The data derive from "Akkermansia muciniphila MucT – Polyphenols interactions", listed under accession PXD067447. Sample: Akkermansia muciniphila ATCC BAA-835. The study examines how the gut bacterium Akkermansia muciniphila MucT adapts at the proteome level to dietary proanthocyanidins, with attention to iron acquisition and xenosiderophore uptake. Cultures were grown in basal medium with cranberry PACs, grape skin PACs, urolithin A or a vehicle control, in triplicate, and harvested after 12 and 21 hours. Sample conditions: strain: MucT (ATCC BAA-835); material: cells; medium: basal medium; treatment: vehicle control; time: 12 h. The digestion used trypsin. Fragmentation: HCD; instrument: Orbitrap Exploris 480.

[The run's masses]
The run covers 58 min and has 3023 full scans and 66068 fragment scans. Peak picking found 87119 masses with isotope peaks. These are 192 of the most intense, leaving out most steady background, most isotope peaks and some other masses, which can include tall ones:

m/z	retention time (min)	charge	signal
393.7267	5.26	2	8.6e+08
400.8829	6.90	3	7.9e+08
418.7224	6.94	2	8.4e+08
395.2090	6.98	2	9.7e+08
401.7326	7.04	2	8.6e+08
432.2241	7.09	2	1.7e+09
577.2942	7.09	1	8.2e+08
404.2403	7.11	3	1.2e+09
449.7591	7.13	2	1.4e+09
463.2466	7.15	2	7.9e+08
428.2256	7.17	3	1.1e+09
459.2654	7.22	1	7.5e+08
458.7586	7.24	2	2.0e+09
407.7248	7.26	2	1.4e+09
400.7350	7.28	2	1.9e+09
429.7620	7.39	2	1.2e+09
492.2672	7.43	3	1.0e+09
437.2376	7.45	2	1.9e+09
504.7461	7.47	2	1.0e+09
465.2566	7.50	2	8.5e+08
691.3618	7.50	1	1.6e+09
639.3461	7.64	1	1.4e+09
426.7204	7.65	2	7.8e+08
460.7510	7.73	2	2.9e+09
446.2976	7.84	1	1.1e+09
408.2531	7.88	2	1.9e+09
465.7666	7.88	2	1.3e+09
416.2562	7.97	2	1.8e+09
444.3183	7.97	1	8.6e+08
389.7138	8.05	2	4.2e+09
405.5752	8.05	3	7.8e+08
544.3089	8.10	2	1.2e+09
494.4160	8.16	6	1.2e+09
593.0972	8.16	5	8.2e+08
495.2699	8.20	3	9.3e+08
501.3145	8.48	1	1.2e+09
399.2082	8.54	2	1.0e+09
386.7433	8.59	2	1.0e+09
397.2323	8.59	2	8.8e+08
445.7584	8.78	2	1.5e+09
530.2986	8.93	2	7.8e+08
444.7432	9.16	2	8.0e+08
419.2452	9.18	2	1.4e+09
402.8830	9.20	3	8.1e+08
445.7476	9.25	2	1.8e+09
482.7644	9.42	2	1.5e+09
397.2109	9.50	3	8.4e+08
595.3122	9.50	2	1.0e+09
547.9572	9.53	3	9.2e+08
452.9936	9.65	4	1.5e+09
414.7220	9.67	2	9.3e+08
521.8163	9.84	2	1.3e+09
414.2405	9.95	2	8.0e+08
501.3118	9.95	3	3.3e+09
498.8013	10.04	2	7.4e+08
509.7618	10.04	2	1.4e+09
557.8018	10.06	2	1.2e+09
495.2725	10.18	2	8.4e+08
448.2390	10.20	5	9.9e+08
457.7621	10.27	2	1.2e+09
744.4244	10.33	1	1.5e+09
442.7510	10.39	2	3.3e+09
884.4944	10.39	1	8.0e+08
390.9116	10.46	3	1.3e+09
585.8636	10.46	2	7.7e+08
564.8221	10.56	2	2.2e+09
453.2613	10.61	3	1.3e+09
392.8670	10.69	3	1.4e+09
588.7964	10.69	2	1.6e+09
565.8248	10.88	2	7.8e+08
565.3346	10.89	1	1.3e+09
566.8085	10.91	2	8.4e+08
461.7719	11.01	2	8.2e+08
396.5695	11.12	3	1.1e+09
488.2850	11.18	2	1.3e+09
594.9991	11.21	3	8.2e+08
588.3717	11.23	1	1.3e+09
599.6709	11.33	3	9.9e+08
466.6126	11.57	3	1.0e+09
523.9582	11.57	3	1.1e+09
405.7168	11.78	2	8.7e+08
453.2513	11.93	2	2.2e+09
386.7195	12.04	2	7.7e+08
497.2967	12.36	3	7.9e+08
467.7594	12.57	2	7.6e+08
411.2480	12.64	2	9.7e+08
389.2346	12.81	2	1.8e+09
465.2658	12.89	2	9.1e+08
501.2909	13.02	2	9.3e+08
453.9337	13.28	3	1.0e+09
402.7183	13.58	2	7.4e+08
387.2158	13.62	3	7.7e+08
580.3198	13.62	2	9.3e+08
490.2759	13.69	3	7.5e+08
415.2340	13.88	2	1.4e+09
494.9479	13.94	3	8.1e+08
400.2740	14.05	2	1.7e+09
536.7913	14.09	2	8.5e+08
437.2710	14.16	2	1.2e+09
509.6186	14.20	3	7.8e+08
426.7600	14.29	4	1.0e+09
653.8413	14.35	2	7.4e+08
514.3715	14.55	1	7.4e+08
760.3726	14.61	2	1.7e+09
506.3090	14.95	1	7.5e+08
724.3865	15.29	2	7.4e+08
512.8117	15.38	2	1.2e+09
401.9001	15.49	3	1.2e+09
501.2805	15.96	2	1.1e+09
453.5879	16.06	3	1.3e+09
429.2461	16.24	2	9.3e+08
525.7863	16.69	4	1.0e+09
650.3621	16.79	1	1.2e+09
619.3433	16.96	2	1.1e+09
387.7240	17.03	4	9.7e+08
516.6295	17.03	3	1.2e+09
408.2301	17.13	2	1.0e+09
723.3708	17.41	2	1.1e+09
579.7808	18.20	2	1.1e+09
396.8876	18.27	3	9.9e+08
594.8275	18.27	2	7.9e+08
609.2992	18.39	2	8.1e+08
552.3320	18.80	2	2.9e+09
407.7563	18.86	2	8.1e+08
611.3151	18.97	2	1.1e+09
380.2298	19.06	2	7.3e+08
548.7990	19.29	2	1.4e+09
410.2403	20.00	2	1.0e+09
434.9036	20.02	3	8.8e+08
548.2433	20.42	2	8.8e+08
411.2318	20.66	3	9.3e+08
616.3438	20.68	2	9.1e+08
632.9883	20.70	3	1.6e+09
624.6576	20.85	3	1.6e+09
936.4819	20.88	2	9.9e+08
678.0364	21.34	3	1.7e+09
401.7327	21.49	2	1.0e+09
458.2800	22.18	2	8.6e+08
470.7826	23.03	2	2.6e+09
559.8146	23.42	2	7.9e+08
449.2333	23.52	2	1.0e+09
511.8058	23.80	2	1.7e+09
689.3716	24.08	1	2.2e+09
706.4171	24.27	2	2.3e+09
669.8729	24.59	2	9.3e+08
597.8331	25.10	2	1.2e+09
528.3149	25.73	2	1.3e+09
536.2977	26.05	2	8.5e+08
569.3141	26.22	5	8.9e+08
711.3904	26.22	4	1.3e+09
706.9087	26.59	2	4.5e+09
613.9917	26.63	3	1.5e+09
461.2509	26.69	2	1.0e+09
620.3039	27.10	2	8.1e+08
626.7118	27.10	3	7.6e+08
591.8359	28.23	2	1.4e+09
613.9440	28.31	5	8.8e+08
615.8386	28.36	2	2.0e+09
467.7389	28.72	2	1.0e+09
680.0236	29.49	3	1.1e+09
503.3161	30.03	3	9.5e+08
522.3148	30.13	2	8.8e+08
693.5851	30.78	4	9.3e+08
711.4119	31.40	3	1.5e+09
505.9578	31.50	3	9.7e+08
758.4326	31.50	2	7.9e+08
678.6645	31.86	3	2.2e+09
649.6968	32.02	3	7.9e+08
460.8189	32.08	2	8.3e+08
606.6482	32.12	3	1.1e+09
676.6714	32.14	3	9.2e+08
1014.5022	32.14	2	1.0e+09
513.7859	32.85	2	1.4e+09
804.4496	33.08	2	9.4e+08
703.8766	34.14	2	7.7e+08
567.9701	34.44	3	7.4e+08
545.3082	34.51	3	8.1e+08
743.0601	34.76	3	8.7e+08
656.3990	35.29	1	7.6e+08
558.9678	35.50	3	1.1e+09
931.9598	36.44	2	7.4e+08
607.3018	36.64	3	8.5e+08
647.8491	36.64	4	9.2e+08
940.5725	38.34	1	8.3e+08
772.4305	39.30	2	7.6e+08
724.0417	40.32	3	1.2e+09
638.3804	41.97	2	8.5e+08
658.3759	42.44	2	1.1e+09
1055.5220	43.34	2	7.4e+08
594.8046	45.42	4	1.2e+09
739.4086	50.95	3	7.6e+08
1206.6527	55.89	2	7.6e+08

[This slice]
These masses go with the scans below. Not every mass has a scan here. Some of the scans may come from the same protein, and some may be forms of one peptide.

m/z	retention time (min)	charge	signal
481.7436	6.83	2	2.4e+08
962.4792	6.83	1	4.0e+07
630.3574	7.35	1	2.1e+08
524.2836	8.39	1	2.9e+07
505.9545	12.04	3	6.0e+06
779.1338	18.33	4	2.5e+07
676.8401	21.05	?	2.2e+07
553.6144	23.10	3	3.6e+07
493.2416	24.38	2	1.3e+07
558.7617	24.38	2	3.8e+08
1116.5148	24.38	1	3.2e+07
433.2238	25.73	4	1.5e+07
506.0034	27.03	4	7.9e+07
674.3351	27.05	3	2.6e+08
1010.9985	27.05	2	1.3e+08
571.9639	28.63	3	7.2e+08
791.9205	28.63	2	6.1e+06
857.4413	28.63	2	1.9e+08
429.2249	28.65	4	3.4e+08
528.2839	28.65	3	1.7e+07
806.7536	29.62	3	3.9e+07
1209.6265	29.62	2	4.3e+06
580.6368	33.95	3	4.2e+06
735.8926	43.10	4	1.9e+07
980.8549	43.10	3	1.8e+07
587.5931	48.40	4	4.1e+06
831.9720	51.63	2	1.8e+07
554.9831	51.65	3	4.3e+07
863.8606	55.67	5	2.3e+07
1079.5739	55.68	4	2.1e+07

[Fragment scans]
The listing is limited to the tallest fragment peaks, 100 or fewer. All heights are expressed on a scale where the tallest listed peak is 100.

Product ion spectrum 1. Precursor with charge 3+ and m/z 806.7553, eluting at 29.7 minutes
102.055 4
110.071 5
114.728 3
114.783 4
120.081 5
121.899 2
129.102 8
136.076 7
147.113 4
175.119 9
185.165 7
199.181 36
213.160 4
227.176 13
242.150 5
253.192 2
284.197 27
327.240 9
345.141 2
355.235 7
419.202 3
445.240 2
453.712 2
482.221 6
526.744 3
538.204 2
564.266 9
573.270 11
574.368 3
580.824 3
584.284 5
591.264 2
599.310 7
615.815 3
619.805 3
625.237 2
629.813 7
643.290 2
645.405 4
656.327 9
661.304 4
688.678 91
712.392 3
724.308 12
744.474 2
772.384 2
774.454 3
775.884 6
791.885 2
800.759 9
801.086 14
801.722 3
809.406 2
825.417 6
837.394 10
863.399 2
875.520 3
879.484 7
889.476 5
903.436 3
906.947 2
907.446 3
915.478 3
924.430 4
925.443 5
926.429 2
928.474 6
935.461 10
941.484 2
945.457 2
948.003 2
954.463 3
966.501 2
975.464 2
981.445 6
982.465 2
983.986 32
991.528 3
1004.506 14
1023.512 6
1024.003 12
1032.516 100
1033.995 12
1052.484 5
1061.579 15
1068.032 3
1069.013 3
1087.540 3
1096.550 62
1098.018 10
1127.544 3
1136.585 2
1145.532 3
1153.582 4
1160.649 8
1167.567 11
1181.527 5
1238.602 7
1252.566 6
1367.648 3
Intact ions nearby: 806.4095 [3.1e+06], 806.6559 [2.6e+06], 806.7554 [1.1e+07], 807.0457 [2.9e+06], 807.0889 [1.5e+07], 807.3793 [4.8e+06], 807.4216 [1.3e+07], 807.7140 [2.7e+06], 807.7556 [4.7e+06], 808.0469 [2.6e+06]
Match: EIGHSHPSVSNIVGEMTARGLVK
Estimated probability: 90%
Other contenders: LIGAPPGYVGYEEGGQLSEAVRR, probability 5%
Labelled peaks (top candidate): 1061.579 (y10) | 801.086 (p-NH3+++) | 573.270 (b11++) | 564.266 (b11-H2O++) | 800.759 (p-H2O+++) | 129.102 (y1-H2O) | 1160.649 (y11) | 879.484 (y17++) | 629.813 (b12++) | 110.071 (Imm-H) | 102.055 (a1) | 147.113 (y1) | 661.304 (b6) | 991.528 (y19++) | 1145.532 (b11) | 580.824 (y11++) | 875.520 (y8) | 419.202 (b4-H2O) | 1136.585 (b22++) | 744.474 (y7) | 643.290 (b6-H2O) | 948.003 (y18++) | 772.384 (b15++)

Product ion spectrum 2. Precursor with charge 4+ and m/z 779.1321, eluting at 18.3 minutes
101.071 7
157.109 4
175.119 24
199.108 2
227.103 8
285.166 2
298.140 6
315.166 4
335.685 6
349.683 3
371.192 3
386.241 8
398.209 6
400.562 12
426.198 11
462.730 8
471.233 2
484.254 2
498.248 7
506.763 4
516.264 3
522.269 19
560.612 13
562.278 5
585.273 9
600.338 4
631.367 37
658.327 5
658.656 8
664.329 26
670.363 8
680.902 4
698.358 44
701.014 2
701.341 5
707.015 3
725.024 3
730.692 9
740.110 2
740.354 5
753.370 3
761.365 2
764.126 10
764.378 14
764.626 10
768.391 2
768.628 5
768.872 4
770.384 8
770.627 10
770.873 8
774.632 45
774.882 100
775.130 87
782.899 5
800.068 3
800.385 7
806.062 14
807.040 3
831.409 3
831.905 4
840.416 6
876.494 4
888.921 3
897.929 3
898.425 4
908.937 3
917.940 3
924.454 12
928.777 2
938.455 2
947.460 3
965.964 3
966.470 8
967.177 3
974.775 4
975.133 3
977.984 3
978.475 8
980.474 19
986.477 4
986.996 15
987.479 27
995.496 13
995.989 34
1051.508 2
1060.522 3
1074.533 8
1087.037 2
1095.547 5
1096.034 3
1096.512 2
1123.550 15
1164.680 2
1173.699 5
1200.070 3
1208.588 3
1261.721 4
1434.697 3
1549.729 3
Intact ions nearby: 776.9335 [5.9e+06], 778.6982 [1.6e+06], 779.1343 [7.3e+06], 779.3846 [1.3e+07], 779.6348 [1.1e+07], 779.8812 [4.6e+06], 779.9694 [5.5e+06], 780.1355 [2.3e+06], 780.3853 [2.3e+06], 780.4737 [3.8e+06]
Match: unknown

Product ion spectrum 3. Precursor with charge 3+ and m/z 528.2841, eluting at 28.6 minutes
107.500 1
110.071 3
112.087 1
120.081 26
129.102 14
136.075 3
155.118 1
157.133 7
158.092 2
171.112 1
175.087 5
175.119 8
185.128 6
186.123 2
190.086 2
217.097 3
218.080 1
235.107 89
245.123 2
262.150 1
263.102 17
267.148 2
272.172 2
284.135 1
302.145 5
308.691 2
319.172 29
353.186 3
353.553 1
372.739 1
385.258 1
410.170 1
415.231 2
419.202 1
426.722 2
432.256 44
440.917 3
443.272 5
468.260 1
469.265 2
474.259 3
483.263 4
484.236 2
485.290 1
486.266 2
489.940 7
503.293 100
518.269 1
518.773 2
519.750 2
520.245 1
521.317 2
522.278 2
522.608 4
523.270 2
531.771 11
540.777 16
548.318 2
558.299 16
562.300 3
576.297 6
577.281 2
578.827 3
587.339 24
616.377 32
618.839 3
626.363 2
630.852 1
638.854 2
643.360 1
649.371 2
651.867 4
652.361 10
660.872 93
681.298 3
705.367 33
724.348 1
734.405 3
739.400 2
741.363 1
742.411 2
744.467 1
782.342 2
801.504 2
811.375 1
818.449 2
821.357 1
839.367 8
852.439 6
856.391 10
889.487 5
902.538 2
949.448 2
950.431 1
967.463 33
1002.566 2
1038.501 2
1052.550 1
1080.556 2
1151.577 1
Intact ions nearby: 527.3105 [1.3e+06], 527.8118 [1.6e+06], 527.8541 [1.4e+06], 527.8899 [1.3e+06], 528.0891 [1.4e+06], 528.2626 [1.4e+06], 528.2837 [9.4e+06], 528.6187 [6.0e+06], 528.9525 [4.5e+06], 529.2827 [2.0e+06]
Match: DFFDRTGKIAIGSR
Estimated probability: 99%
Other contenders: none
Labelled peaks: 503.293 (y5) | 660.872 (y12++) | 235.107 (a2) | 432.256 (y4) | 967.463 (b8) | 616.377 (y6) | 319.172 (y3) | 120.081 (Imm-F) | 587.339 (y11++) | 263.102 (b2) | 540.777 (b9++) | 531.771 (b9-H2O++) | 652.361 (y12-NH3++) | 175.119 (y1) | 839.367 (b7) | 489.940 (y13+++) | 157.133 (internal-IA-CO) | 576.297 (b10++) | 185.128 (internal-IA) | 302.145 (y3-NH3) | 443.272 (internal-RTGK) | 651.867 (y12-H2O++) | 522.608 (p-NH3+++) | 578.827 (y11-NH3++) | 734.405 (y13++) | 681.298 (b5) | 440.917 (y12+++) | 158.092 (y1-NH3) | 486.266 (y5-NH3) | 186.123 (internal-GK) | 782.342 (b6) | 415.231 (y4-NH3) | 522.278 (p-H2O+++) | 902.538 (y9) | 484.236 (b8++) | 949.448 (b8-H2O) | 245.123 (y2-NH3) | 521.317 (y10-NH3++) | 308.691 (y6++) | 1080.556 (b9) | 821.357 (b7-H2O) | 262.150 (y2) | 112.087 (Imm-R-NH3) | 950.431 (b8-NH3) | 419.202 (internal-FDR) | 811.375 (a7) | 372.739 (y7++) | 744.467 (y7) | 1151.577 (b10) | 1052.550 (a9) | 410.170 (b3) | 171.112 (internal-IG)

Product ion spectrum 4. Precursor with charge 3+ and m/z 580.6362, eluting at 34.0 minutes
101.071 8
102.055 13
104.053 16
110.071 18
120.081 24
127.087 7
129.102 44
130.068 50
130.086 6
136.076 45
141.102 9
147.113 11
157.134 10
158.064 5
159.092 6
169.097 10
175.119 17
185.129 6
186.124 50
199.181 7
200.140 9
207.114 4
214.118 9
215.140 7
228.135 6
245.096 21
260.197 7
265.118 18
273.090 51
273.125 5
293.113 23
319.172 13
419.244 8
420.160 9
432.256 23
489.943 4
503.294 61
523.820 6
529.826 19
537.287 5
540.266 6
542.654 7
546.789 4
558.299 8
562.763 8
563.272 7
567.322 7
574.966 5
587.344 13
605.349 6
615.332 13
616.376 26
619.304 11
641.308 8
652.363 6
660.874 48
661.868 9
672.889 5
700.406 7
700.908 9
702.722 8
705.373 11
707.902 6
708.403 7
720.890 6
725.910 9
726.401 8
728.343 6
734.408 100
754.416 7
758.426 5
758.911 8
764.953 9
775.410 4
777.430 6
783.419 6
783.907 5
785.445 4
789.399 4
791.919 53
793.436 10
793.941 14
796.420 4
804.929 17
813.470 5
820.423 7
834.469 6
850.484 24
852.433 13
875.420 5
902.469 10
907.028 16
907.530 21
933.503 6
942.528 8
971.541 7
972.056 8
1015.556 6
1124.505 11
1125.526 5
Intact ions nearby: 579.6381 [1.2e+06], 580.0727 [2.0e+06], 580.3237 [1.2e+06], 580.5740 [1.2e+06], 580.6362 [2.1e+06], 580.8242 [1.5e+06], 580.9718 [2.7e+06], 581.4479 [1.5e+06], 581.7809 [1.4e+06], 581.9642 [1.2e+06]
Relative to scan 3, this peptide measures about 157.06 Da heavier. The peaks in common include scan 3's y3, y4, y5, y6, y11++, y12++, y13++ and y13+++. Shifted by that mass, divided by the ion's charge: scan 3's b2 to 420.160 (b3 here), b8++ to 562.763 (b9++ here), b9++ to 619.304 (b10++ here).
Match: [Delta:H(2)C(2)]-MDFFDRTGKIAIGSR
Estimated probability: 85%
Other contenders: none
Labelled peaks: 734.408 (y13++) | 503.294 (y5) | 791.919 (y14++) | 273.090 (b2) | 130.068 (a1) | 186.124 (internal-GK) | 660.874 (y12++) | 616.376 (y6) | 120.081 (Imm-F) | 432.256 (y4) | 245.096 (a2) | 529.826 (y10++) | 175.119 (y1) | 104.053 (Imm-M) | 587.344 (y11++) | 319.172 (y3) | 619.304 (b10++) | 157.134 (internal-IA-CO) | 420.160 (b3) | 562.763 (b9++) | 652.363 (y12-NH3++) | 185.129 (internal-IA) | 158.064 (b1) | 574.966 (p-NH3+++) | 489.943 (y13+++)

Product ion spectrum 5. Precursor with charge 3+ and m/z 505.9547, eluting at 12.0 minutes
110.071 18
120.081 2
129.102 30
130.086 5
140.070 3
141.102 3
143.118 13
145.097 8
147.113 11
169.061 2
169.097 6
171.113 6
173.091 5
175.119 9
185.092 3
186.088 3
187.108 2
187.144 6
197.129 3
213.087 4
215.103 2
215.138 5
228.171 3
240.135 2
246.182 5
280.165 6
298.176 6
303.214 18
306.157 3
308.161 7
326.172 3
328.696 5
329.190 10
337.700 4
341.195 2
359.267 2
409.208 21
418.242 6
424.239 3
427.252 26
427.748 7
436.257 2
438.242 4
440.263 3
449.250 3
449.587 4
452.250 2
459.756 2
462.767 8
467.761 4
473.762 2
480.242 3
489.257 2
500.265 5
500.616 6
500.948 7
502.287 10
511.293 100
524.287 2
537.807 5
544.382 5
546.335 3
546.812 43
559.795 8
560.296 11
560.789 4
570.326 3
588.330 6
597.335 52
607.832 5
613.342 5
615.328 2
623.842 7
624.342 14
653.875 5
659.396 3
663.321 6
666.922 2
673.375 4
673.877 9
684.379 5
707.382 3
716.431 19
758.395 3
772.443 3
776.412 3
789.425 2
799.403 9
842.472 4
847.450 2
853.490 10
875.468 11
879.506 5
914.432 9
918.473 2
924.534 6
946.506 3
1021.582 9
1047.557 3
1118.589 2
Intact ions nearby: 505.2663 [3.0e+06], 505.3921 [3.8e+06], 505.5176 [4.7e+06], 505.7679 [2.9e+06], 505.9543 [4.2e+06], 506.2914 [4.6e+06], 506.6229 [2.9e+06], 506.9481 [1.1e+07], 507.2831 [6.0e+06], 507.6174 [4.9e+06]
Match: GLVKSLEDQKDKR
Estimated probability: 90%
Other contenders: none
Labelled peaks: 303.214 (y2) | 143.118 (a2) | 560.296 (y9++ isotope) | 329.190 (y5-NH3++) | 175.119 (y1) | 559.795 (y9++) | 623.842 (y10++) | 171.113 (b2) | 418.242 (y3) | 328.696 (y5-H2O++) | 449.587 (y11+++ isotope) | 337.700 (y5++) | 842.472 (b8) | 673.375 (y11++) | 546.335 (y4) | 449.250 (y11+++) | 1118.589 (y9) | 615.328 (y10-NH3++) | 789.425 (y6) | 918.473 (y7)

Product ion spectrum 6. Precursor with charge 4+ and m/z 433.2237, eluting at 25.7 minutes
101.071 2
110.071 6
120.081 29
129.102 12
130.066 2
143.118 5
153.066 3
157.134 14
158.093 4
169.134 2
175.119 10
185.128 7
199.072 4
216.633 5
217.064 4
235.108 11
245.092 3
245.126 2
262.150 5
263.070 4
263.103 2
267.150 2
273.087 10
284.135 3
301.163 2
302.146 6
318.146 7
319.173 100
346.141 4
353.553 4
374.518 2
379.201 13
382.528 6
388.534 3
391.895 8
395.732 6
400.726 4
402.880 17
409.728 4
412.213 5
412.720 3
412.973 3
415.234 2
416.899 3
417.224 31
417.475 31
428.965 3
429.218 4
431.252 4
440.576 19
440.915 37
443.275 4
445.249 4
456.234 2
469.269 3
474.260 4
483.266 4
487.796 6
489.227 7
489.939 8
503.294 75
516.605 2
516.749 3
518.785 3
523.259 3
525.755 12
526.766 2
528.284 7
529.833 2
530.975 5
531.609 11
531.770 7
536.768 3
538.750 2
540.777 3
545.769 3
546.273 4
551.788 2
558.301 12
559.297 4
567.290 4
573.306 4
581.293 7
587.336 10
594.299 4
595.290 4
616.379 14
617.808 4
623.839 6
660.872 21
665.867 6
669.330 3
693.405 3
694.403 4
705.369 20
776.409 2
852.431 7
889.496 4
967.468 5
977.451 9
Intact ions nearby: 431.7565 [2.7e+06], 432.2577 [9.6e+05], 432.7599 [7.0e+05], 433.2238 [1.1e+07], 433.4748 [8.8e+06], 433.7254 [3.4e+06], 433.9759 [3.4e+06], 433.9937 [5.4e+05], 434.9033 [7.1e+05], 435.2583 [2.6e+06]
Compared with scan 4, this peptide measures about 10.02 Da lighter. Shared peaks include scan 4's y1, y3, y5, y6, y11++, y12++ and y13+++. Shifted by that mass: scan 4's b2 to 263.070.
Match: M[Oxidation]DFFDRTGKIAIGSR
Estimated probability: 99%
Other contenders: none
Labelled peaks: 319.173 (y3) | 503.294 (y5) | 440.915 (y12+++) | 417.224 (p-CH4SO++++) | 417.475 (p-CH4SO++++ isotope) | 120.081 (Imm-F) | 660.872 (y12++) | 157.134 (internal-IA-CO) | 616.379 (y6) | 235.108 (internal-DF-CO) | 175.119 (y1) | 587.336 (y11++) | 489.939 (y13+++) | 391.895 (y11+++) | 528.284 (y14+++) | 185.128 (internal-IA) | 302.146 (y3-NH3) | 262.150 (y2) | 216.633 (y4++) | 199.072 (b2-CH4SO) | 263.070 (b2) | 353.553 (y10+++) | 158.093 (y1-NH3) | 443.275 (internal-RTGK) | 429.218 (p-NH3++++ isotope) | 346.141 (b3-CH4SO) | 428.965 (p-NH3++++) | 263.103 (internal-DF) | 301.163 (y3-H2O) | 245.126 (y2-NH3) | 415.234 (y4-NH3)

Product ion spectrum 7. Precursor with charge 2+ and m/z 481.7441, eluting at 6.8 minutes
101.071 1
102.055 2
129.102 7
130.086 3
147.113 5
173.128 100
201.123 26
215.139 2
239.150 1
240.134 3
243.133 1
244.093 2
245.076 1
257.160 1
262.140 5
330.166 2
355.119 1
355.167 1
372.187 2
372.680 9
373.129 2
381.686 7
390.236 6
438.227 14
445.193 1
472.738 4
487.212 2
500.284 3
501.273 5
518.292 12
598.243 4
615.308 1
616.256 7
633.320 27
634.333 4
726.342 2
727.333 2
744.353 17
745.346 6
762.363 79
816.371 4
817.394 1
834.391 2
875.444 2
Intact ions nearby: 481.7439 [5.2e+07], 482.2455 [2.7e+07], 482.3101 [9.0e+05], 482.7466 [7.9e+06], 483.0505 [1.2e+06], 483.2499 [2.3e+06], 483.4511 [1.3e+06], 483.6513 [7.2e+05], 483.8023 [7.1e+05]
Match: SLEDQKDK
Estimated probability: 99%
Other contenders: none
Labelled peaks: 173.128 (a2) | 762.363 (y6) | 633.320 (y5) | 201.123 (b2) | 744.353 (y6-H2O) | 438.227 (y7++) | 518.292 (y4) | 372.680 (y6-H2O++) | 129.102 (y1-H2O) | 381.686 (y6++) | 390.236 (y3) | 262.140 (y2) | 147.113 (y1) | 472.738 (p-H2O++) | 816.371 (b7) | 500.284 (y4-H2O) | 130.086 (y1-NH3) | 875.444 (y7) | 487.212 (internal-DQKD) | 330.166 (b3) | 215.139 (internal-LE-CO) | 102.055 (Imm-E) | 244.093 (internal-DQ) | 372.187 (internal-DQK) | 101.071 (Imm-Q) | 243.133 (internal-LE) | 445.193 (b4) | 615.308 (y5-H2O) | 245.076 (internal-ED) | 257.160 (internal-QK)

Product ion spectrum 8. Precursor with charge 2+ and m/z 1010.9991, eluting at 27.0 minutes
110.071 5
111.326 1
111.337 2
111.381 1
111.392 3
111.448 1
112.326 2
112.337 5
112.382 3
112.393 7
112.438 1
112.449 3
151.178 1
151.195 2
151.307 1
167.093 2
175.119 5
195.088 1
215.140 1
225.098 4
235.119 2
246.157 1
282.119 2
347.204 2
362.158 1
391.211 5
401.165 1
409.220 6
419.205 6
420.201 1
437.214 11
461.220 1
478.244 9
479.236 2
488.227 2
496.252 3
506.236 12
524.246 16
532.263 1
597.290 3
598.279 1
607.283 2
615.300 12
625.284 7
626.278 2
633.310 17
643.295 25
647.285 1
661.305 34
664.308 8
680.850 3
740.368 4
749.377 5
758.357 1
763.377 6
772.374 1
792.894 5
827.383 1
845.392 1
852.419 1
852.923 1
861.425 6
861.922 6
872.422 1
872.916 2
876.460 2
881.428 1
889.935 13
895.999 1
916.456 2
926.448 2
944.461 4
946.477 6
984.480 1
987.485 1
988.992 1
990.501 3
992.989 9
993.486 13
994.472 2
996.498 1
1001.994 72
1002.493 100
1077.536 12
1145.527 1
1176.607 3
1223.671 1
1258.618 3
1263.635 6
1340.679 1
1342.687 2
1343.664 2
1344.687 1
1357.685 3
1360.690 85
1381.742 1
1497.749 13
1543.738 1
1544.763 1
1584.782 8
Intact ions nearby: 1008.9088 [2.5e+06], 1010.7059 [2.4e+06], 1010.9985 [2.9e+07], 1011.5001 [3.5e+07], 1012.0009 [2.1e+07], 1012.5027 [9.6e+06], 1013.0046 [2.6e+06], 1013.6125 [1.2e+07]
Compared with scan 1, this peptide measures about 397.26 Da lighter. The peaks in common include scan 1's b6, b11 and b15++. Shifted by that mass, divided by the ion's charge: that scan's y7 to 347.204 (y3 here), y10 to 664.308 (y6 here), y11 to 763.377 (y7 here), y17++ to 680.850 (y13++ here), y18++ to 749.377 (y14++ here).
Match: EIGHSHPSVSNIVGEMTAR
Estimated probability: 99%
Other contenders: none
Labelled peaks: 1002.493 (p-NH3++) | 1360.690 (y13) | 1001.994 (p-H2O++) | 661.305 (b6) | 643.295 (b6-H2O) | 633.310 (a6) | 524.246 (b5) | 1497.749 (y14) | 889.935 (y17++) | 1077.536 (y10) | 506.236 (b5-H2O) | 437.214 (b4) | 478.244 (y4) | 664.308 (y6) | 1584.782 (y15) | 763.377 (y7) | 861.922 (y16++ isotope) | 419.205 (b4-H2O) | 1263.635 (y12) | 946.477 (y18++) | 409.220 (a4) | 861.425 (y16++) | 175.119 (y1) | 110.071 (Imm-H) | 749.377 (y14++) | 792.894 (y15++) | 740.368 (y14-H2O++) | 944.461 (b9) | 225.098 (internal-HS) | 1176.607 (y11) | 990.501 (y9) | 1258.618 (b12) | 680.850 (y13++) | 1357.685 (b13) | 496.252 (a5) | 926.448 (b9-H2O) | 1343.664 (y13-NH3) | 167.093 (internal-GH-CO) | 876.460 (y8) | 347.204 (y3) | 282.119 (internal-GHS) | 1342.687 (y13-H2O) | 607.283 (y5) | 235.119 (internal-HP) | 845.392 (b8) | 758.357 (b7) | 852.923 (y16-H2O++ isotope) | 1145.527 (b11) | 1543.738 (b15) | 246.157 (y2) | 881.428 (y17-NH3++) | 772.374 (b15++) | 827.383 (b8-H2O) | 195.088 (internal-GH) | 852.419 (y16-H2O++) | 362.158 (internal-HSH) | 647.285 (y6-NH3) | 461.220 (y4-NH3) | 215.140 (a2)

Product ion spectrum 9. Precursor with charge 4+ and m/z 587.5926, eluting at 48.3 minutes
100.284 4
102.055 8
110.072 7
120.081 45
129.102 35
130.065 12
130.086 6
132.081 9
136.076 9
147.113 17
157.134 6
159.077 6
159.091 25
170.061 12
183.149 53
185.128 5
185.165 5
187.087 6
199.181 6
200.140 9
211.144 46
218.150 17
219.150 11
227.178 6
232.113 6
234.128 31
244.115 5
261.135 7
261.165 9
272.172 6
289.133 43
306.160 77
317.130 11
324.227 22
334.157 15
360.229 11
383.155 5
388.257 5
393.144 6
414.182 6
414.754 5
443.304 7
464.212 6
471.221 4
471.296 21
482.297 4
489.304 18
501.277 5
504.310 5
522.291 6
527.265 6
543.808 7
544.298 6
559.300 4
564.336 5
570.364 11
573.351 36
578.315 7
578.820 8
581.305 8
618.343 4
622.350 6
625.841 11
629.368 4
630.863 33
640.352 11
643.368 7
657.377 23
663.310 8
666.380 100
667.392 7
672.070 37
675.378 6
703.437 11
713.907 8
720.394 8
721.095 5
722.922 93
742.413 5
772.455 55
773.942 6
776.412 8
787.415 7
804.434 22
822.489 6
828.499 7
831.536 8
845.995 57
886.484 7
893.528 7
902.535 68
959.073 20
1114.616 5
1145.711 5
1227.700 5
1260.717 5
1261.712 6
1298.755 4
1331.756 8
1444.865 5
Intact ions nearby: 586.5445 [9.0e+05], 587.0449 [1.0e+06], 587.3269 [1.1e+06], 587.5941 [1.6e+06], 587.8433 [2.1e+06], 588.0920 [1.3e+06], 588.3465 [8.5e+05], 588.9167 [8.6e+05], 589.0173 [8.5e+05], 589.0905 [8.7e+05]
Match: WFPLLFVLADGKEKTITGIAK
Estimated probability: 99%
Other contenders: none
Labelled peaks: 666.380 (y13++) | 722.922 (y14++) | 306.160 (a2) | 902.535 (y17++) | 845.995 (y16++) | 772.455 (y15++) | 183.149 (internal-PL-CO) | 211.144 (internal-PL) | 120.081 (Imm-F) | 672.070 (y19+++) | 573.351 (y11++) | 129.102 (y1-H2O) | 630.863 (y12++) | 159.091 (Imm-W) | 657.377 (b5) | 324.227 (internal-PLL) | 804.434 (b6) | 471.296 (y5-H2O) | 959.073 (y18++) | 489.304 (y5) | 147.113 (y1) | 218.150 (y2) | 334.157 (b2) | 570.364 (internal-PLLFV) | 360.229 (internal-LFV) | 703.437 (y7) | 200.140 (y2-H2O) | 831.536 (y8) | 1331.756 (y13) | 102.055 (Imm-E) | 893.528 (y17-H2O++) | 227.178 (internal-LL) | 199.181 (internal-LL-CO) | 159.077 (internal-TG) | 622.350 (y12-NH3++) | 1261.712 (y12 isotope) | 157.134 (internal-LA-CO) | 130.086 (y1-NH3) | 544.298 (b4) | 388.257 (y4) | 1260.717 (y12) | 564.336 (y16+++) | 185.128 (internal-LA) | 721.095 (y20+++)

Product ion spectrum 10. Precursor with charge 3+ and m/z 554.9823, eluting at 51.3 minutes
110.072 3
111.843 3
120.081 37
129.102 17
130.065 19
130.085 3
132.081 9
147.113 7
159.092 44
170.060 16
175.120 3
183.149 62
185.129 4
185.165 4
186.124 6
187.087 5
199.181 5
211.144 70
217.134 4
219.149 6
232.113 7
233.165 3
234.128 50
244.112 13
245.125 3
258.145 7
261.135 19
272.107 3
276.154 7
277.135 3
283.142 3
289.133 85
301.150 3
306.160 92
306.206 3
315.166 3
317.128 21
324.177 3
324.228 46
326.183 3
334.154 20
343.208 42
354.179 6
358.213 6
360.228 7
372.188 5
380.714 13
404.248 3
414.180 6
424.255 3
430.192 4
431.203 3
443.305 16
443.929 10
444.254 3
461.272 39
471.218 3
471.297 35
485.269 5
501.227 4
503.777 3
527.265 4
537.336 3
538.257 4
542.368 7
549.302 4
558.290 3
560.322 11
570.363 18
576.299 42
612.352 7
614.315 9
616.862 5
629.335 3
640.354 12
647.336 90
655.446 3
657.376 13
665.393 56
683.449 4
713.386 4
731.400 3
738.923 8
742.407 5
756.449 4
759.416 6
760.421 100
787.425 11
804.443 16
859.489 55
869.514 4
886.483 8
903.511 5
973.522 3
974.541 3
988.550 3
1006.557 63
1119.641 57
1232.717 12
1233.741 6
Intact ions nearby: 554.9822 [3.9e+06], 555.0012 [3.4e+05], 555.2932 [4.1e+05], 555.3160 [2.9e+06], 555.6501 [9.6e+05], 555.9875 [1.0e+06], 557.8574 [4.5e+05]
Against scan 9, the neutral mass is about 684.42 Da lighter. Recurring here: that scan's b2, b5, b6 and y1. Moved by the same mass, divided by the ion's charge: that scan's y12 to 576.299 (y5 here), y13 to 647.336 (y6 here), y14++ to 380.714 (y7++ here), y16++ to 503.777 (y9++ here), y17++ to 560.322 (y10++ here).
Match: WFPLLFVLADGKEK
Estimated probability: 99%
Other contenders: none
Labelled peaks: 760.421 (y7) | 306.160 (a2) | 647.336 (y6) | 211.144 (internal-PL) | 1006.557 (y9) | 183.149 (internal-PL-CO) | 1119.641 (y10) | 665.393 (y12++) | 859.489 (y8) | 324.228 (internal-PLL) | 159.092 (Imm-W) | 576.299 (y5) | 461.272 (y4) | 120.081 (Imm-F) | 471.297 (internal-FPLL) | 334.154 (b2) | 570.363 (internal-PLLFV) | 129.102 (y1-H2O) | 804.443 (b6) | 657.376 (b5) | 380.714 (y7++) | 1232.717 (y11) | 560.322 (y10++) | 443.929 (y12+++) | 738.923 (y13++) | 276.154 (y2) | 147.113 (y1) | 360.228 (internal-LFV) | 258.145 (y2-H2O) | 358.213 (internal-FPL) | 186.124 (internal-GK) | 616.862 (y11++) | 903.511 (b7) | 372.188 (internal-ADGK) | 742.407 (y7-H2O) | 430.192 (internal-DGKE) | 683.449 (internal-PLLFVL) | 549.302 (p-NH3+++) | 185.129 (internal-LA) | 315.166 (y6-H2O++) | 404.248 (y3) | 503.777 (y9++) | 988.550 (y9-H2O) | 431.203 (b3) | 130.085 (y1-NH3) | 301.150 (internal-DGK) | 558.290 (y5-H2O)

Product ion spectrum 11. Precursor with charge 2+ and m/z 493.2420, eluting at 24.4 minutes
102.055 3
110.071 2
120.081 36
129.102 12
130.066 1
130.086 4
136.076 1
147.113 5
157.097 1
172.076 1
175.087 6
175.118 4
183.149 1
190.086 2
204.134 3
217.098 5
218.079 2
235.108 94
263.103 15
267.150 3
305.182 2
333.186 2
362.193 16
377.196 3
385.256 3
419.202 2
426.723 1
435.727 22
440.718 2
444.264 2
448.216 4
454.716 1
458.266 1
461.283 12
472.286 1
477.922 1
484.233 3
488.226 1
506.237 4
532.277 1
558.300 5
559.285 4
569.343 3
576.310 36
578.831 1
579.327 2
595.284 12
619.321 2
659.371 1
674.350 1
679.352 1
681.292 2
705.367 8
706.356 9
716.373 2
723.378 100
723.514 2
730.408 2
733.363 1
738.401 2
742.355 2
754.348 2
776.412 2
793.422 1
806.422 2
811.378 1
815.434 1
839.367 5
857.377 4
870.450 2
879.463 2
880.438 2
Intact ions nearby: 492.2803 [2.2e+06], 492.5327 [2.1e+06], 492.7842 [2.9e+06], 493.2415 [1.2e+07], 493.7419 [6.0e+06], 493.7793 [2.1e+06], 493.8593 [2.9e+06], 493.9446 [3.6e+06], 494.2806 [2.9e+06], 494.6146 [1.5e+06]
Compared with scan 3, the neutral mass is about 597.36 Da lighter. Recurring here: that scan's b2 and b7. Moved by the same mass, divided by the ion's charge: that scan's y9 to 305.182 (y3 here), y12++ to 362.193 (y6++ here), y13++ to 435.727 (y7++ here).
Match: DFFDRTGK
Estimated probability: 99%
Other contenders: none
Labelled peaks: 723.378 (y6) | 235.108 (a2) | 576.310 (y5) | 120.081 (Imm-F) | 435.727 (y7++) | 362.193 (y6++) | 263.103 (b2) | 461.283 (y4) | 129.102 (y1-H2O) | 706.356 (y6-NH3) | 705.367 (y6-H2O) | 839.367 (b7) | 558.300 (y5-H2O) | 147.113 (y1) | 559.285 (y5-NH3) | 130.086 (y1-NH3) | 484.233 (p-H2O++) | 204.134 (y2) | 305.182 (y3) | 870.450 (y7) | 419.202 (internal-FDR) | 811.378 (a7) | 426.723 (y7-H2O++)

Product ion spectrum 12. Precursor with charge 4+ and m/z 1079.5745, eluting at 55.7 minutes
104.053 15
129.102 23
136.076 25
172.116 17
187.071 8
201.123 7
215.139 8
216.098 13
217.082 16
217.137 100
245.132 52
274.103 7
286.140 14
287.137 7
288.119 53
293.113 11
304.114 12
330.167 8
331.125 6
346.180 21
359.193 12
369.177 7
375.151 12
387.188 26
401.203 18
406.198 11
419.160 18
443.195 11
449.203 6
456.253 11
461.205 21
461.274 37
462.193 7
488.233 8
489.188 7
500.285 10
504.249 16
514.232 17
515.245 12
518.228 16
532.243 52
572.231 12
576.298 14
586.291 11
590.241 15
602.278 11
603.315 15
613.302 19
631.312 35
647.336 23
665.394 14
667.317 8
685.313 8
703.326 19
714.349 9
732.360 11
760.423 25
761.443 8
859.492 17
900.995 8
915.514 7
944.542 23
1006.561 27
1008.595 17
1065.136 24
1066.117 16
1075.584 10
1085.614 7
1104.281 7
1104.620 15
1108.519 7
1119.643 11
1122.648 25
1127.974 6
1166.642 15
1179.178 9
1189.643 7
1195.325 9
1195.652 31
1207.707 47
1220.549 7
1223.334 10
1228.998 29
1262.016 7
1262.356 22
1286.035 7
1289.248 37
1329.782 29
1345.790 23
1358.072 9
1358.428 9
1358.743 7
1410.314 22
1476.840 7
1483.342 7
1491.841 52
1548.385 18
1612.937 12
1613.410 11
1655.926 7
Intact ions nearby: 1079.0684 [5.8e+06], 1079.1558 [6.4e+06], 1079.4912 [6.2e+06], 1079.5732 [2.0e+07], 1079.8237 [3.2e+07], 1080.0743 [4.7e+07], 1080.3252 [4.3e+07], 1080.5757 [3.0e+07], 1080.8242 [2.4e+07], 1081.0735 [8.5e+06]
Compared with scan 10, the neutral mass is about 2652.34 Da heavier. Shared peaks include scan 10's y4, y5, y6, y7, y8, y9, y10 and y12++.
Match: MLTDAVTSDASQIYELYGIDIKPKWFPLLFVLADGKEK
Estimated probability: 99%
Other contenders: none
Labelled peaks: 217.137 (a2) | 288.119 (internal-TDA) | 245.132 (b2) | 1491.841 (y25++) | 532.243 (b5) | 1207.707 (y21++) | 461.274 (y4) | 1289.248 (y22++) | 631.312 (b6) | 1195.652 (y31+++ isotope) | 1228.998 (y32+++) | 1329.782 (y12) | 1006.561 (y9) | 387.188 (internal-TDAV) | 760.423 (y7) | 1122.648 (y19++) | 136.076 (Imm-Y) | 1065.136 (y18++) | 1345.790 (y23++) | 129.102 (y1-H2O) | 944.542 (y16++) | 647.336 (y6) | 1410.314 (y24++) | 1262.356 (y33+++ isotope) | 346.180 (b3) | 461.205 (b4) | 613.302 (b6-H2O) | 1548.385 (y26++) | 401.203 (internal-LTDA) | 859.492 (y8) | 514.232 (b5-H2O) | 1008.595 (y17++) | 217.082 (internal-TD) | 504.249 (a5) | 104.053 (Imm-M) | 1104.620 (y28+++ isotope) | 286.140 (internal-DAV) | 665.394 (y12++) | 576.298 (y5) | 216.098 (internal-SQ) | 304.114 (internal-TSD) | 375.151 (internal-TSDA) | 359.193 (internal-AVTS) | 1119.643 (y10) | 732.360 (b7) | 443.195 (b4-H2O) | 406.198 (internal-IYE) | 293.113 (internal-YE) | 714.349 (b7-H2O) | 1179.178 (y20++) | 1195.325 (y31+++) | 187.071 (internal-DA) | 330.167 (internal-LTD) | 215.139 (internal-LT) | 1476.840 (y13) | 1655.926 (y28++) | 201.123 (internal-VT) | 1104.281 (y28+++) | 287.137 (internal-ASQ) | 1220.549 (b12) | 274.103 (internal-SDA) | 1262.016 (y33+++) | 449.203 (internal-YGID) | 1127.974 (y29+++)

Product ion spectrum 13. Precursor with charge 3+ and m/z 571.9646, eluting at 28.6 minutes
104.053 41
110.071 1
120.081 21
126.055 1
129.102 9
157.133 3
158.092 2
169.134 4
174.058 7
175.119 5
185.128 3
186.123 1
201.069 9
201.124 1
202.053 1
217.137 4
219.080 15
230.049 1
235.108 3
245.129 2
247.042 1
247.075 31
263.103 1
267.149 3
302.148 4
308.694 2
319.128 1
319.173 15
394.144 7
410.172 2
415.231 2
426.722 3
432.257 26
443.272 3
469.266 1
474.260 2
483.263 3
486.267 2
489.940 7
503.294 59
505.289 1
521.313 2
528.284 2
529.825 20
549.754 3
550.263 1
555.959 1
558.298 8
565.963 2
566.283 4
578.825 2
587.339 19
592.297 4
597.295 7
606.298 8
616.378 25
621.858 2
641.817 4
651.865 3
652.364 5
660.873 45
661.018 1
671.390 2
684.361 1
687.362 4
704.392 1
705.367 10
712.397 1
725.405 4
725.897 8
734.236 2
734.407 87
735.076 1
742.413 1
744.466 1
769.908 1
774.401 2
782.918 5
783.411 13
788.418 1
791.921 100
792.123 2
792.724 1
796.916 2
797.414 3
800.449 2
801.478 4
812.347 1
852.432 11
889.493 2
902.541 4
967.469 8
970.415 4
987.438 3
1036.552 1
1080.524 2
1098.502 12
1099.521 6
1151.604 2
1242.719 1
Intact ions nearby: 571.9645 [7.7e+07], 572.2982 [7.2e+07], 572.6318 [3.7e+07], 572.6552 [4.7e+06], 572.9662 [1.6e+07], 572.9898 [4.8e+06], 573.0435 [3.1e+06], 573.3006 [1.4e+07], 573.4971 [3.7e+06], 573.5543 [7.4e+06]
Compared with scan 6, this peptide measures about 15.99 Da lighter. Shared peaks include scan 6's y1, y3, y5, y6, y11++, y12++, y13+++ and y14+++. Moved by the same mass: that scan's b2 to 247.075.
Match: MDFFDRTGKIAIGSR
Estimated probability: 99%
Other contenders: none
Labelled peaks: 791.921 (y14++) | 734.407 (y13++) | 503.294 (y5) | 660.873 (y12++) | 104.053 (Imm-M) | 247.075 (b2) | 432.257 (y4) | 616.378 (y6) | 120.081 (Imm-F) | 529.825 (y10++) | 587.339 (y11++) | 319.173 (y3) | 219.080 (a2) | 783.411 (y14-NH3++) | 1098.502 (b9) | 725.897 (y13-NH3++) | 606.298 (b10++) | 489.940 (y13+++) | 394.144 (b3) | 597.295 (b10-H2O++) | 175.119 (y1) | 782.918 (y14-H2O++) | 652.364 (y12-NH3++) | 970.415 (b8) | 302.148 (y3-NH3) | 641.817 (b11++) | 902.541 (y9) | 725.405 (y13-H2O++) | 566.283 (p-NH3+++) | 157.133 (internal-IA-CO) | 185.128 (internal-IA) | 651.865 (y12-H2O++) | 235.108 (internal-DF-CO) | 443.272 (internal-RTGK) | 549.754 (b9++) | 521.313 (y10-NH3++) | 578.825 (y11-NH3++) | 486.267 (y5-NH3) | 565.963 (p-H2O+++) | 158.092 (y1-NH3) | 528.284 (y14+++) | 308.694 (y6++) | 415.231 (y4-NH3) | 410.172 (internal-DFF) | 186.123 (internal-GK) | 744.466 (y7) | 812.347 (b6) | 263.103 (internal-DF)

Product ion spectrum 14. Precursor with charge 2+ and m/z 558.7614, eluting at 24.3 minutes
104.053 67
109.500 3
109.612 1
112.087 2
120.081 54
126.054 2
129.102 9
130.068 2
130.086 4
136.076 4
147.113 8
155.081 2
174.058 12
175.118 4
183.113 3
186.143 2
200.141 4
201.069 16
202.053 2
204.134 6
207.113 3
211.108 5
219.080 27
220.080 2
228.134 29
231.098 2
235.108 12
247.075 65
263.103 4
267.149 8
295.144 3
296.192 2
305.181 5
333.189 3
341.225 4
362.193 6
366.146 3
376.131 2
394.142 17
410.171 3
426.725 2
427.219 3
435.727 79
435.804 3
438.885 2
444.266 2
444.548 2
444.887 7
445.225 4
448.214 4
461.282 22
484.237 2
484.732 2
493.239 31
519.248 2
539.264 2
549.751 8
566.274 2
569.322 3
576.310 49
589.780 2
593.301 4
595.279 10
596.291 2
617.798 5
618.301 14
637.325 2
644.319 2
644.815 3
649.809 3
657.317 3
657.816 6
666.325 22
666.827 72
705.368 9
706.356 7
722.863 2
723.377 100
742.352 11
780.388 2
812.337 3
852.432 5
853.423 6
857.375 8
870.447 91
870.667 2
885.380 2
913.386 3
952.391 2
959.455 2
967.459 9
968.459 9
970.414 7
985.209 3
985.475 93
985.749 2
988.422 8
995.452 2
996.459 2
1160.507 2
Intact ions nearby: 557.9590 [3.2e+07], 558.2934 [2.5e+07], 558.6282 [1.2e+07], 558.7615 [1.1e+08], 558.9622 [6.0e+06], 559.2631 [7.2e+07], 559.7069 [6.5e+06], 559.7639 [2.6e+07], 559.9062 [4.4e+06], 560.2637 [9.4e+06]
Relative to scan 11, the neutral mass is about 131.04 Da heavier. Shared peaks include that scan's y2, y3, y4, y5, y6, y6++, y7 and y7++. Moved by the same mass: that scan's b2 to 394.142 (b3 here), b7 to 970.414 (b8 here).
Match: MDFFDRTGK
Estimated probability: 99%
Other contenders: none
Labelled peaks: 723.377 (y6) | 985.475 (y8) | 870.447 (y7) | 435.727 (y7++) | 104.053 (Imm-M) | 247.075 (b2) | 120.081 (Imm-F) | 576.310 (y5) | 493.239 (y8++) | 219.080 (a2) | 461.282 (y4) | 394.142 (b3) | 235.108 (internal-DF-CO) | 968.459 (y8-H2O isotope) | 967.459 (y8-H2O) | 705.368 (y6-H2O) | 129.102 (y1-H2O) | 147.113 (y1) | 267.149 (internal-FF-CO) | 549.751 (p-H2O++) | 970.414 (b8) | 706.356 (y6-NH3) | 362.193 (y6++) | 204.134 (y2) | 853.423 (y7-NH3) | 852.432 (y7-H2O) | 305.181 (y3) | 130.086 (y1-NH3) | 263.103 (internal-DF) | 913.386 (b7) | 295.144 (internal-FF) | 427.219 (y7-NH3++) | 410.171 (internal-DFF) | 366.146 (a3) | 812.337 (b6) | 566.274 (internal-FFDR) | 484.237 (y8-H2O++) | 484.732 (y8-NH3++) | 112.087 (Imm-R-NH3) | 952.391 (b8-H2O) | 376.131 (b3-H2O) | 426.725 (y7-H2O++)

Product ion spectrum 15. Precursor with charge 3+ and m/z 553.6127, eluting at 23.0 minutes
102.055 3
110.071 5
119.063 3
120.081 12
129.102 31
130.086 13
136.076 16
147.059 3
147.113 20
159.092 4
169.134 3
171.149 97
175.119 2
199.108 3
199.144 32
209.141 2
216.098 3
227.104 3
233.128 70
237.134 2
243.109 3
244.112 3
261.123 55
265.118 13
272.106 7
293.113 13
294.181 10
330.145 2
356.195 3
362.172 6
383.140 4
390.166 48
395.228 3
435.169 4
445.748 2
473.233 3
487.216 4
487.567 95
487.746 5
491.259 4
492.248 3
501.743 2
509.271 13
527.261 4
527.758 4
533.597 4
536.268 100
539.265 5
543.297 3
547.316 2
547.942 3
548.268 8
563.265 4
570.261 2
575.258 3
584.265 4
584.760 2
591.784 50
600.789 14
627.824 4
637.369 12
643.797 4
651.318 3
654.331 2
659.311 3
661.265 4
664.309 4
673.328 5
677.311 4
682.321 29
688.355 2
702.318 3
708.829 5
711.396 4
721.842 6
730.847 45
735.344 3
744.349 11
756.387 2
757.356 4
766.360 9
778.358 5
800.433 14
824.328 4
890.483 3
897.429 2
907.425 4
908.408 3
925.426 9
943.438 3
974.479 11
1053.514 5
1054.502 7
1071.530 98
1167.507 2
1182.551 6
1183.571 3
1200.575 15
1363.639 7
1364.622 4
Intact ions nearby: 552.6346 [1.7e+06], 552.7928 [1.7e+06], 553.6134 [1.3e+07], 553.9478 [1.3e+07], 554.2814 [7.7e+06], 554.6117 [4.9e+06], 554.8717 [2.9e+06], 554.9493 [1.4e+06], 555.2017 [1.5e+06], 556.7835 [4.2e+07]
Match: no peptide assigned

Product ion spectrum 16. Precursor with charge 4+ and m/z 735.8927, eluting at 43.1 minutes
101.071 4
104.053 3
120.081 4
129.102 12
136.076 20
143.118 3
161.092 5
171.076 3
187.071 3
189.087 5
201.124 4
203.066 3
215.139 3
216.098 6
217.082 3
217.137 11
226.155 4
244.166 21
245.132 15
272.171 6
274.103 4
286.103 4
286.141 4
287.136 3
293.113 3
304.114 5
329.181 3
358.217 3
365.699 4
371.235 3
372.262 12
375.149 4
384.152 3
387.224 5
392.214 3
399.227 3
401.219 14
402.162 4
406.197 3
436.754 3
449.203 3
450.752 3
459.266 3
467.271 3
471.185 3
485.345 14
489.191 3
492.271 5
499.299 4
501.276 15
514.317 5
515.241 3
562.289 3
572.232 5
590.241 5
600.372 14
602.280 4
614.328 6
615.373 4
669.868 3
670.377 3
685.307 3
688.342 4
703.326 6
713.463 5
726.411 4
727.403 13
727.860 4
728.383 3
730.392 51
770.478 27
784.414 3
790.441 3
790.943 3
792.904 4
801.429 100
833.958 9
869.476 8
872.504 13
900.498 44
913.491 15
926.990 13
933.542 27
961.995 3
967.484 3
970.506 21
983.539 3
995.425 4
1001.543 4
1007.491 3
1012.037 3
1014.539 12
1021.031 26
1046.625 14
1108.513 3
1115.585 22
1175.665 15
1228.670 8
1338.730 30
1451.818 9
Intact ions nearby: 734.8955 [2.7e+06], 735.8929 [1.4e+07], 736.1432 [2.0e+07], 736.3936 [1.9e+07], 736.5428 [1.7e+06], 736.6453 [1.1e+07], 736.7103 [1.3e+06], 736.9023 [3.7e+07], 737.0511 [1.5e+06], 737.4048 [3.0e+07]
Match: LRMLTDAVTSDASQIYELYGIDIKPK
Estimated probability: 99%
Other contenders: none
Labelled peaks: 801.429 (b7) | 730.392 (b6) | 900.498 (b8) | 1338.730 (y11) | 770.478 (y7) | 933.542 (y8) | 1021.031 (y18++) | 244.166 (y2) | 970.506 (y17++) | 136.076 (Imm-Y) | 1175.665 (y10) | 245.132 (internal-ML) | 501.276 (b9++) | 1046.625 (y9) | 600.372 (y5) | 401.219 (b7++) | 485.345 (y4) | 872.504 (a8) | 926.990 (y16++) | 129.102 (y1-H2O) | 372.262 (y3) | 217.137 (internal-ML-CO) | 1451.818 (y12) | 833.958 (y14++) | 869.476 (y15++) | 216.098 (internal-SQ) | 492.271 (b9-H2O++) | 304.114 (internal-TSD) | 514.317 (b4) | 189.087 (internal-TS) | 161.092 (internal-TS-CO) | 713.463 (y6) | 365.699 (b6++) | 286.103 (internal-TSD-H2O) | 1001.543 (b9) | 201.124 (internal-VT) | 274.103 (internal-SDA) | 726.411 (y12++) | 101.071 (Imm-Q) | 375.149 (internal-TSDA) | 792.904 (b15-H2O++) | 402.162 (internal-DASQ) | 226.155 (y2-H2O) | 286.141 (internal-DAV) | 392.214 (b7-H2O++) | 790.943 (y13++ isotope) | 406.197 (internal-IYE) | 983.539 (b9-H2O) | 293.113 (internal-YE) | 287.136 (internal-ASQ) | 450.752 (b8++) | 171.076 (internal-TS-H2O) | 467.271 (y8++) | 187.071 (internal-DA) | 961.995 (y17-NH3++) | 104.053 (Imm-M) | 790.441 (y13++) | 399.227 (internal-GIDI) | 449.203 (internal-YGID) | 217.082 (internal-TD) | 669.868 (y11++) | 215.139 (internal-LT) | 203.066 (internal-SD) | 329.181 (internal-SQI)

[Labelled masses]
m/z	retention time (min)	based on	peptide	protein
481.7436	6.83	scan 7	SLEDQKDK	Transcriptional regulator, MarR family with acetyltransferase activity (B2UQD2)
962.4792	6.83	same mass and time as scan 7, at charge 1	SLEDQKDK	Transcriptional regulator, MarR family with acetyltransferase activity (B2UQD2)
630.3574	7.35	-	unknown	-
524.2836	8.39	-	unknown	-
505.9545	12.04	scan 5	GLVKSLEDQKDKR	Transcriptional regulator, MarR family with acetyltransferase activity (B2UQD2)
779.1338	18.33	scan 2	unknown	-
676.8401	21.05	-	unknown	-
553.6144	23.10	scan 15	unknown	-
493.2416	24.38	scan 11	DFFDRTGK	Transcriptional regulator, MarR family with acetyltransferase activity (B2UQD2)
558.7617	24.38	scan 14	MDFFDRTGK	Transcriptional regulator, MarR family with acetyltransferase activity (B2UQD2)
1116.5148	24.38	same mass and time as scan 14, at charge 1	MDFFDRTGK	Transcriptional regulator, MarR family with acetyltransferase activity (B2UQD2)
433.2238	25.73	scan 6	M[Oxidation]DFFDRTGKIAIGSR	Transcriptional regulator, MarR family with acetyltransferase activity (B2UQD2)
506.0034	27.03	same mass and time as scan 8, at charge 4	EIGHSHPSVSNIVGEMTAR	Transcriptional regulator, MarR family with acetyltransferase activity (B2UQD2)
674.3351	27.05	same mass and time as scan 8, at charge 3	EIGHSHPSVSNIVGEMTAR	Transcriptional regulator, MarR family with acetyltransferase activity (B2UQD2)
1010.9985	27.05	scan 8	EIGHSHPSVSNIVGEMTAR	Transcriptional regulator, MarR family with acetyltransferase activity (B2UQD2)
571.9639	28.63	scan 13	MDFFDRTGKIAIGSR	Transcriptional regulator, MarR family with acetyltransferase activity (B2UQD2)
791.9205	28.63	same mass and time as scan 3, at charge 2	DFFDRTGKIAIGSR	Transcriptional regulator, MarR family with acetyltransferase activity (B2UQD2)
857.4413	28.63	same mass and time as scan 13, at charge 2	MDFFDRTGKIAIGSR	Transcriptional regulator, MarR family with acetyltransferase activity (B2UQD2)
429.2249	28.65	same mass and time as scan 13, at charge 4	MDFFDRTGKIAIGSR	Transcriptional regulator, MarR family with acetyltransferase activity (B2UQD2)
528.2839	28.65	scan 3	DFFDRTGKIAIGSR	Transcriptional regulator, MarR family with acetyltransferase activity (B2UQD2)
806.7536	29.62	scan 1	EIGHSHPSVSNIVGEMTARGLVK	Transcriptional regulator, MarR family with acetyltransferase activity (B2UQD2)
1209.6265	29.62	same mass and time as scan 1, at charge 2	EIGHSHPSVSNIVGEMTARGLVK	Transcriptional regulator, MarR family with acetyltransferase activity (B2UQD2)
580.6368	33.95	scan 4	[Delta:H(2)C(2)]-MDFFDRTGKIAIGSR	Transcriptional regulator, MarR family with acetyltransferase activity (B2UQD2)
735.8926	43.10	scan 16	LRMLTDAVTSDASQIYELYGIDIKPK	Transcriptional regulator, MarR family with acetyltransferase activity (B2UQD2)
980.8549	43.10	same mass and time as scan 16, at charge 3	LRMLTDAVTSDASQIYELYGIDIKPK	Transcriptional regulator, MarR family with acetyltransferase activity (B2UQD2)
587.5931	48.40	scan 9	WFPLLFVLADGKEKTITGIAK	Transcriptional regulator, MarR family with acetyltransferase activity (B2UQD2)
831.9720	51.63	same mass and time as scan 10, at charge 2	WFPLLFVLADGKEK	Transcriptional regulator, MarR family with acetyltransferase activity (B2UQD2)
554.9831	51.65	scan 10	WFPLLFVLADGKEK	Transcriptional regulator, MarR family with acetyltransferase activity (B2UQD2)
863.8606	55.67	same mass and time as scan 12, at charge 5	MLTDAVTSDASQIYELYGIDIKPKWFPLLFVLADGKEK	Transcriptional regulator, MarR family with acetyltransferase activity (B2UQD2)
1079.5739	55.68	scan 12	MLTDAVTSDASQIYELYGIDIKPKWFPLLFVLADGKEK	Transcriptional regulator, MarR family with acetyltransferase activity (B2UQD2)

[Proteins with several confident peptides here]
- Scans 1, 3, 4, 5, 6, 7, 8, 9, 10, 11, 12, 13, 14 and 16: 12 peptides of Transcriptional regulator, MarR family with acetyltransferase activity (Amuc_0834, B2UQD2). These scans cover residues 1-94 of its 318 residues.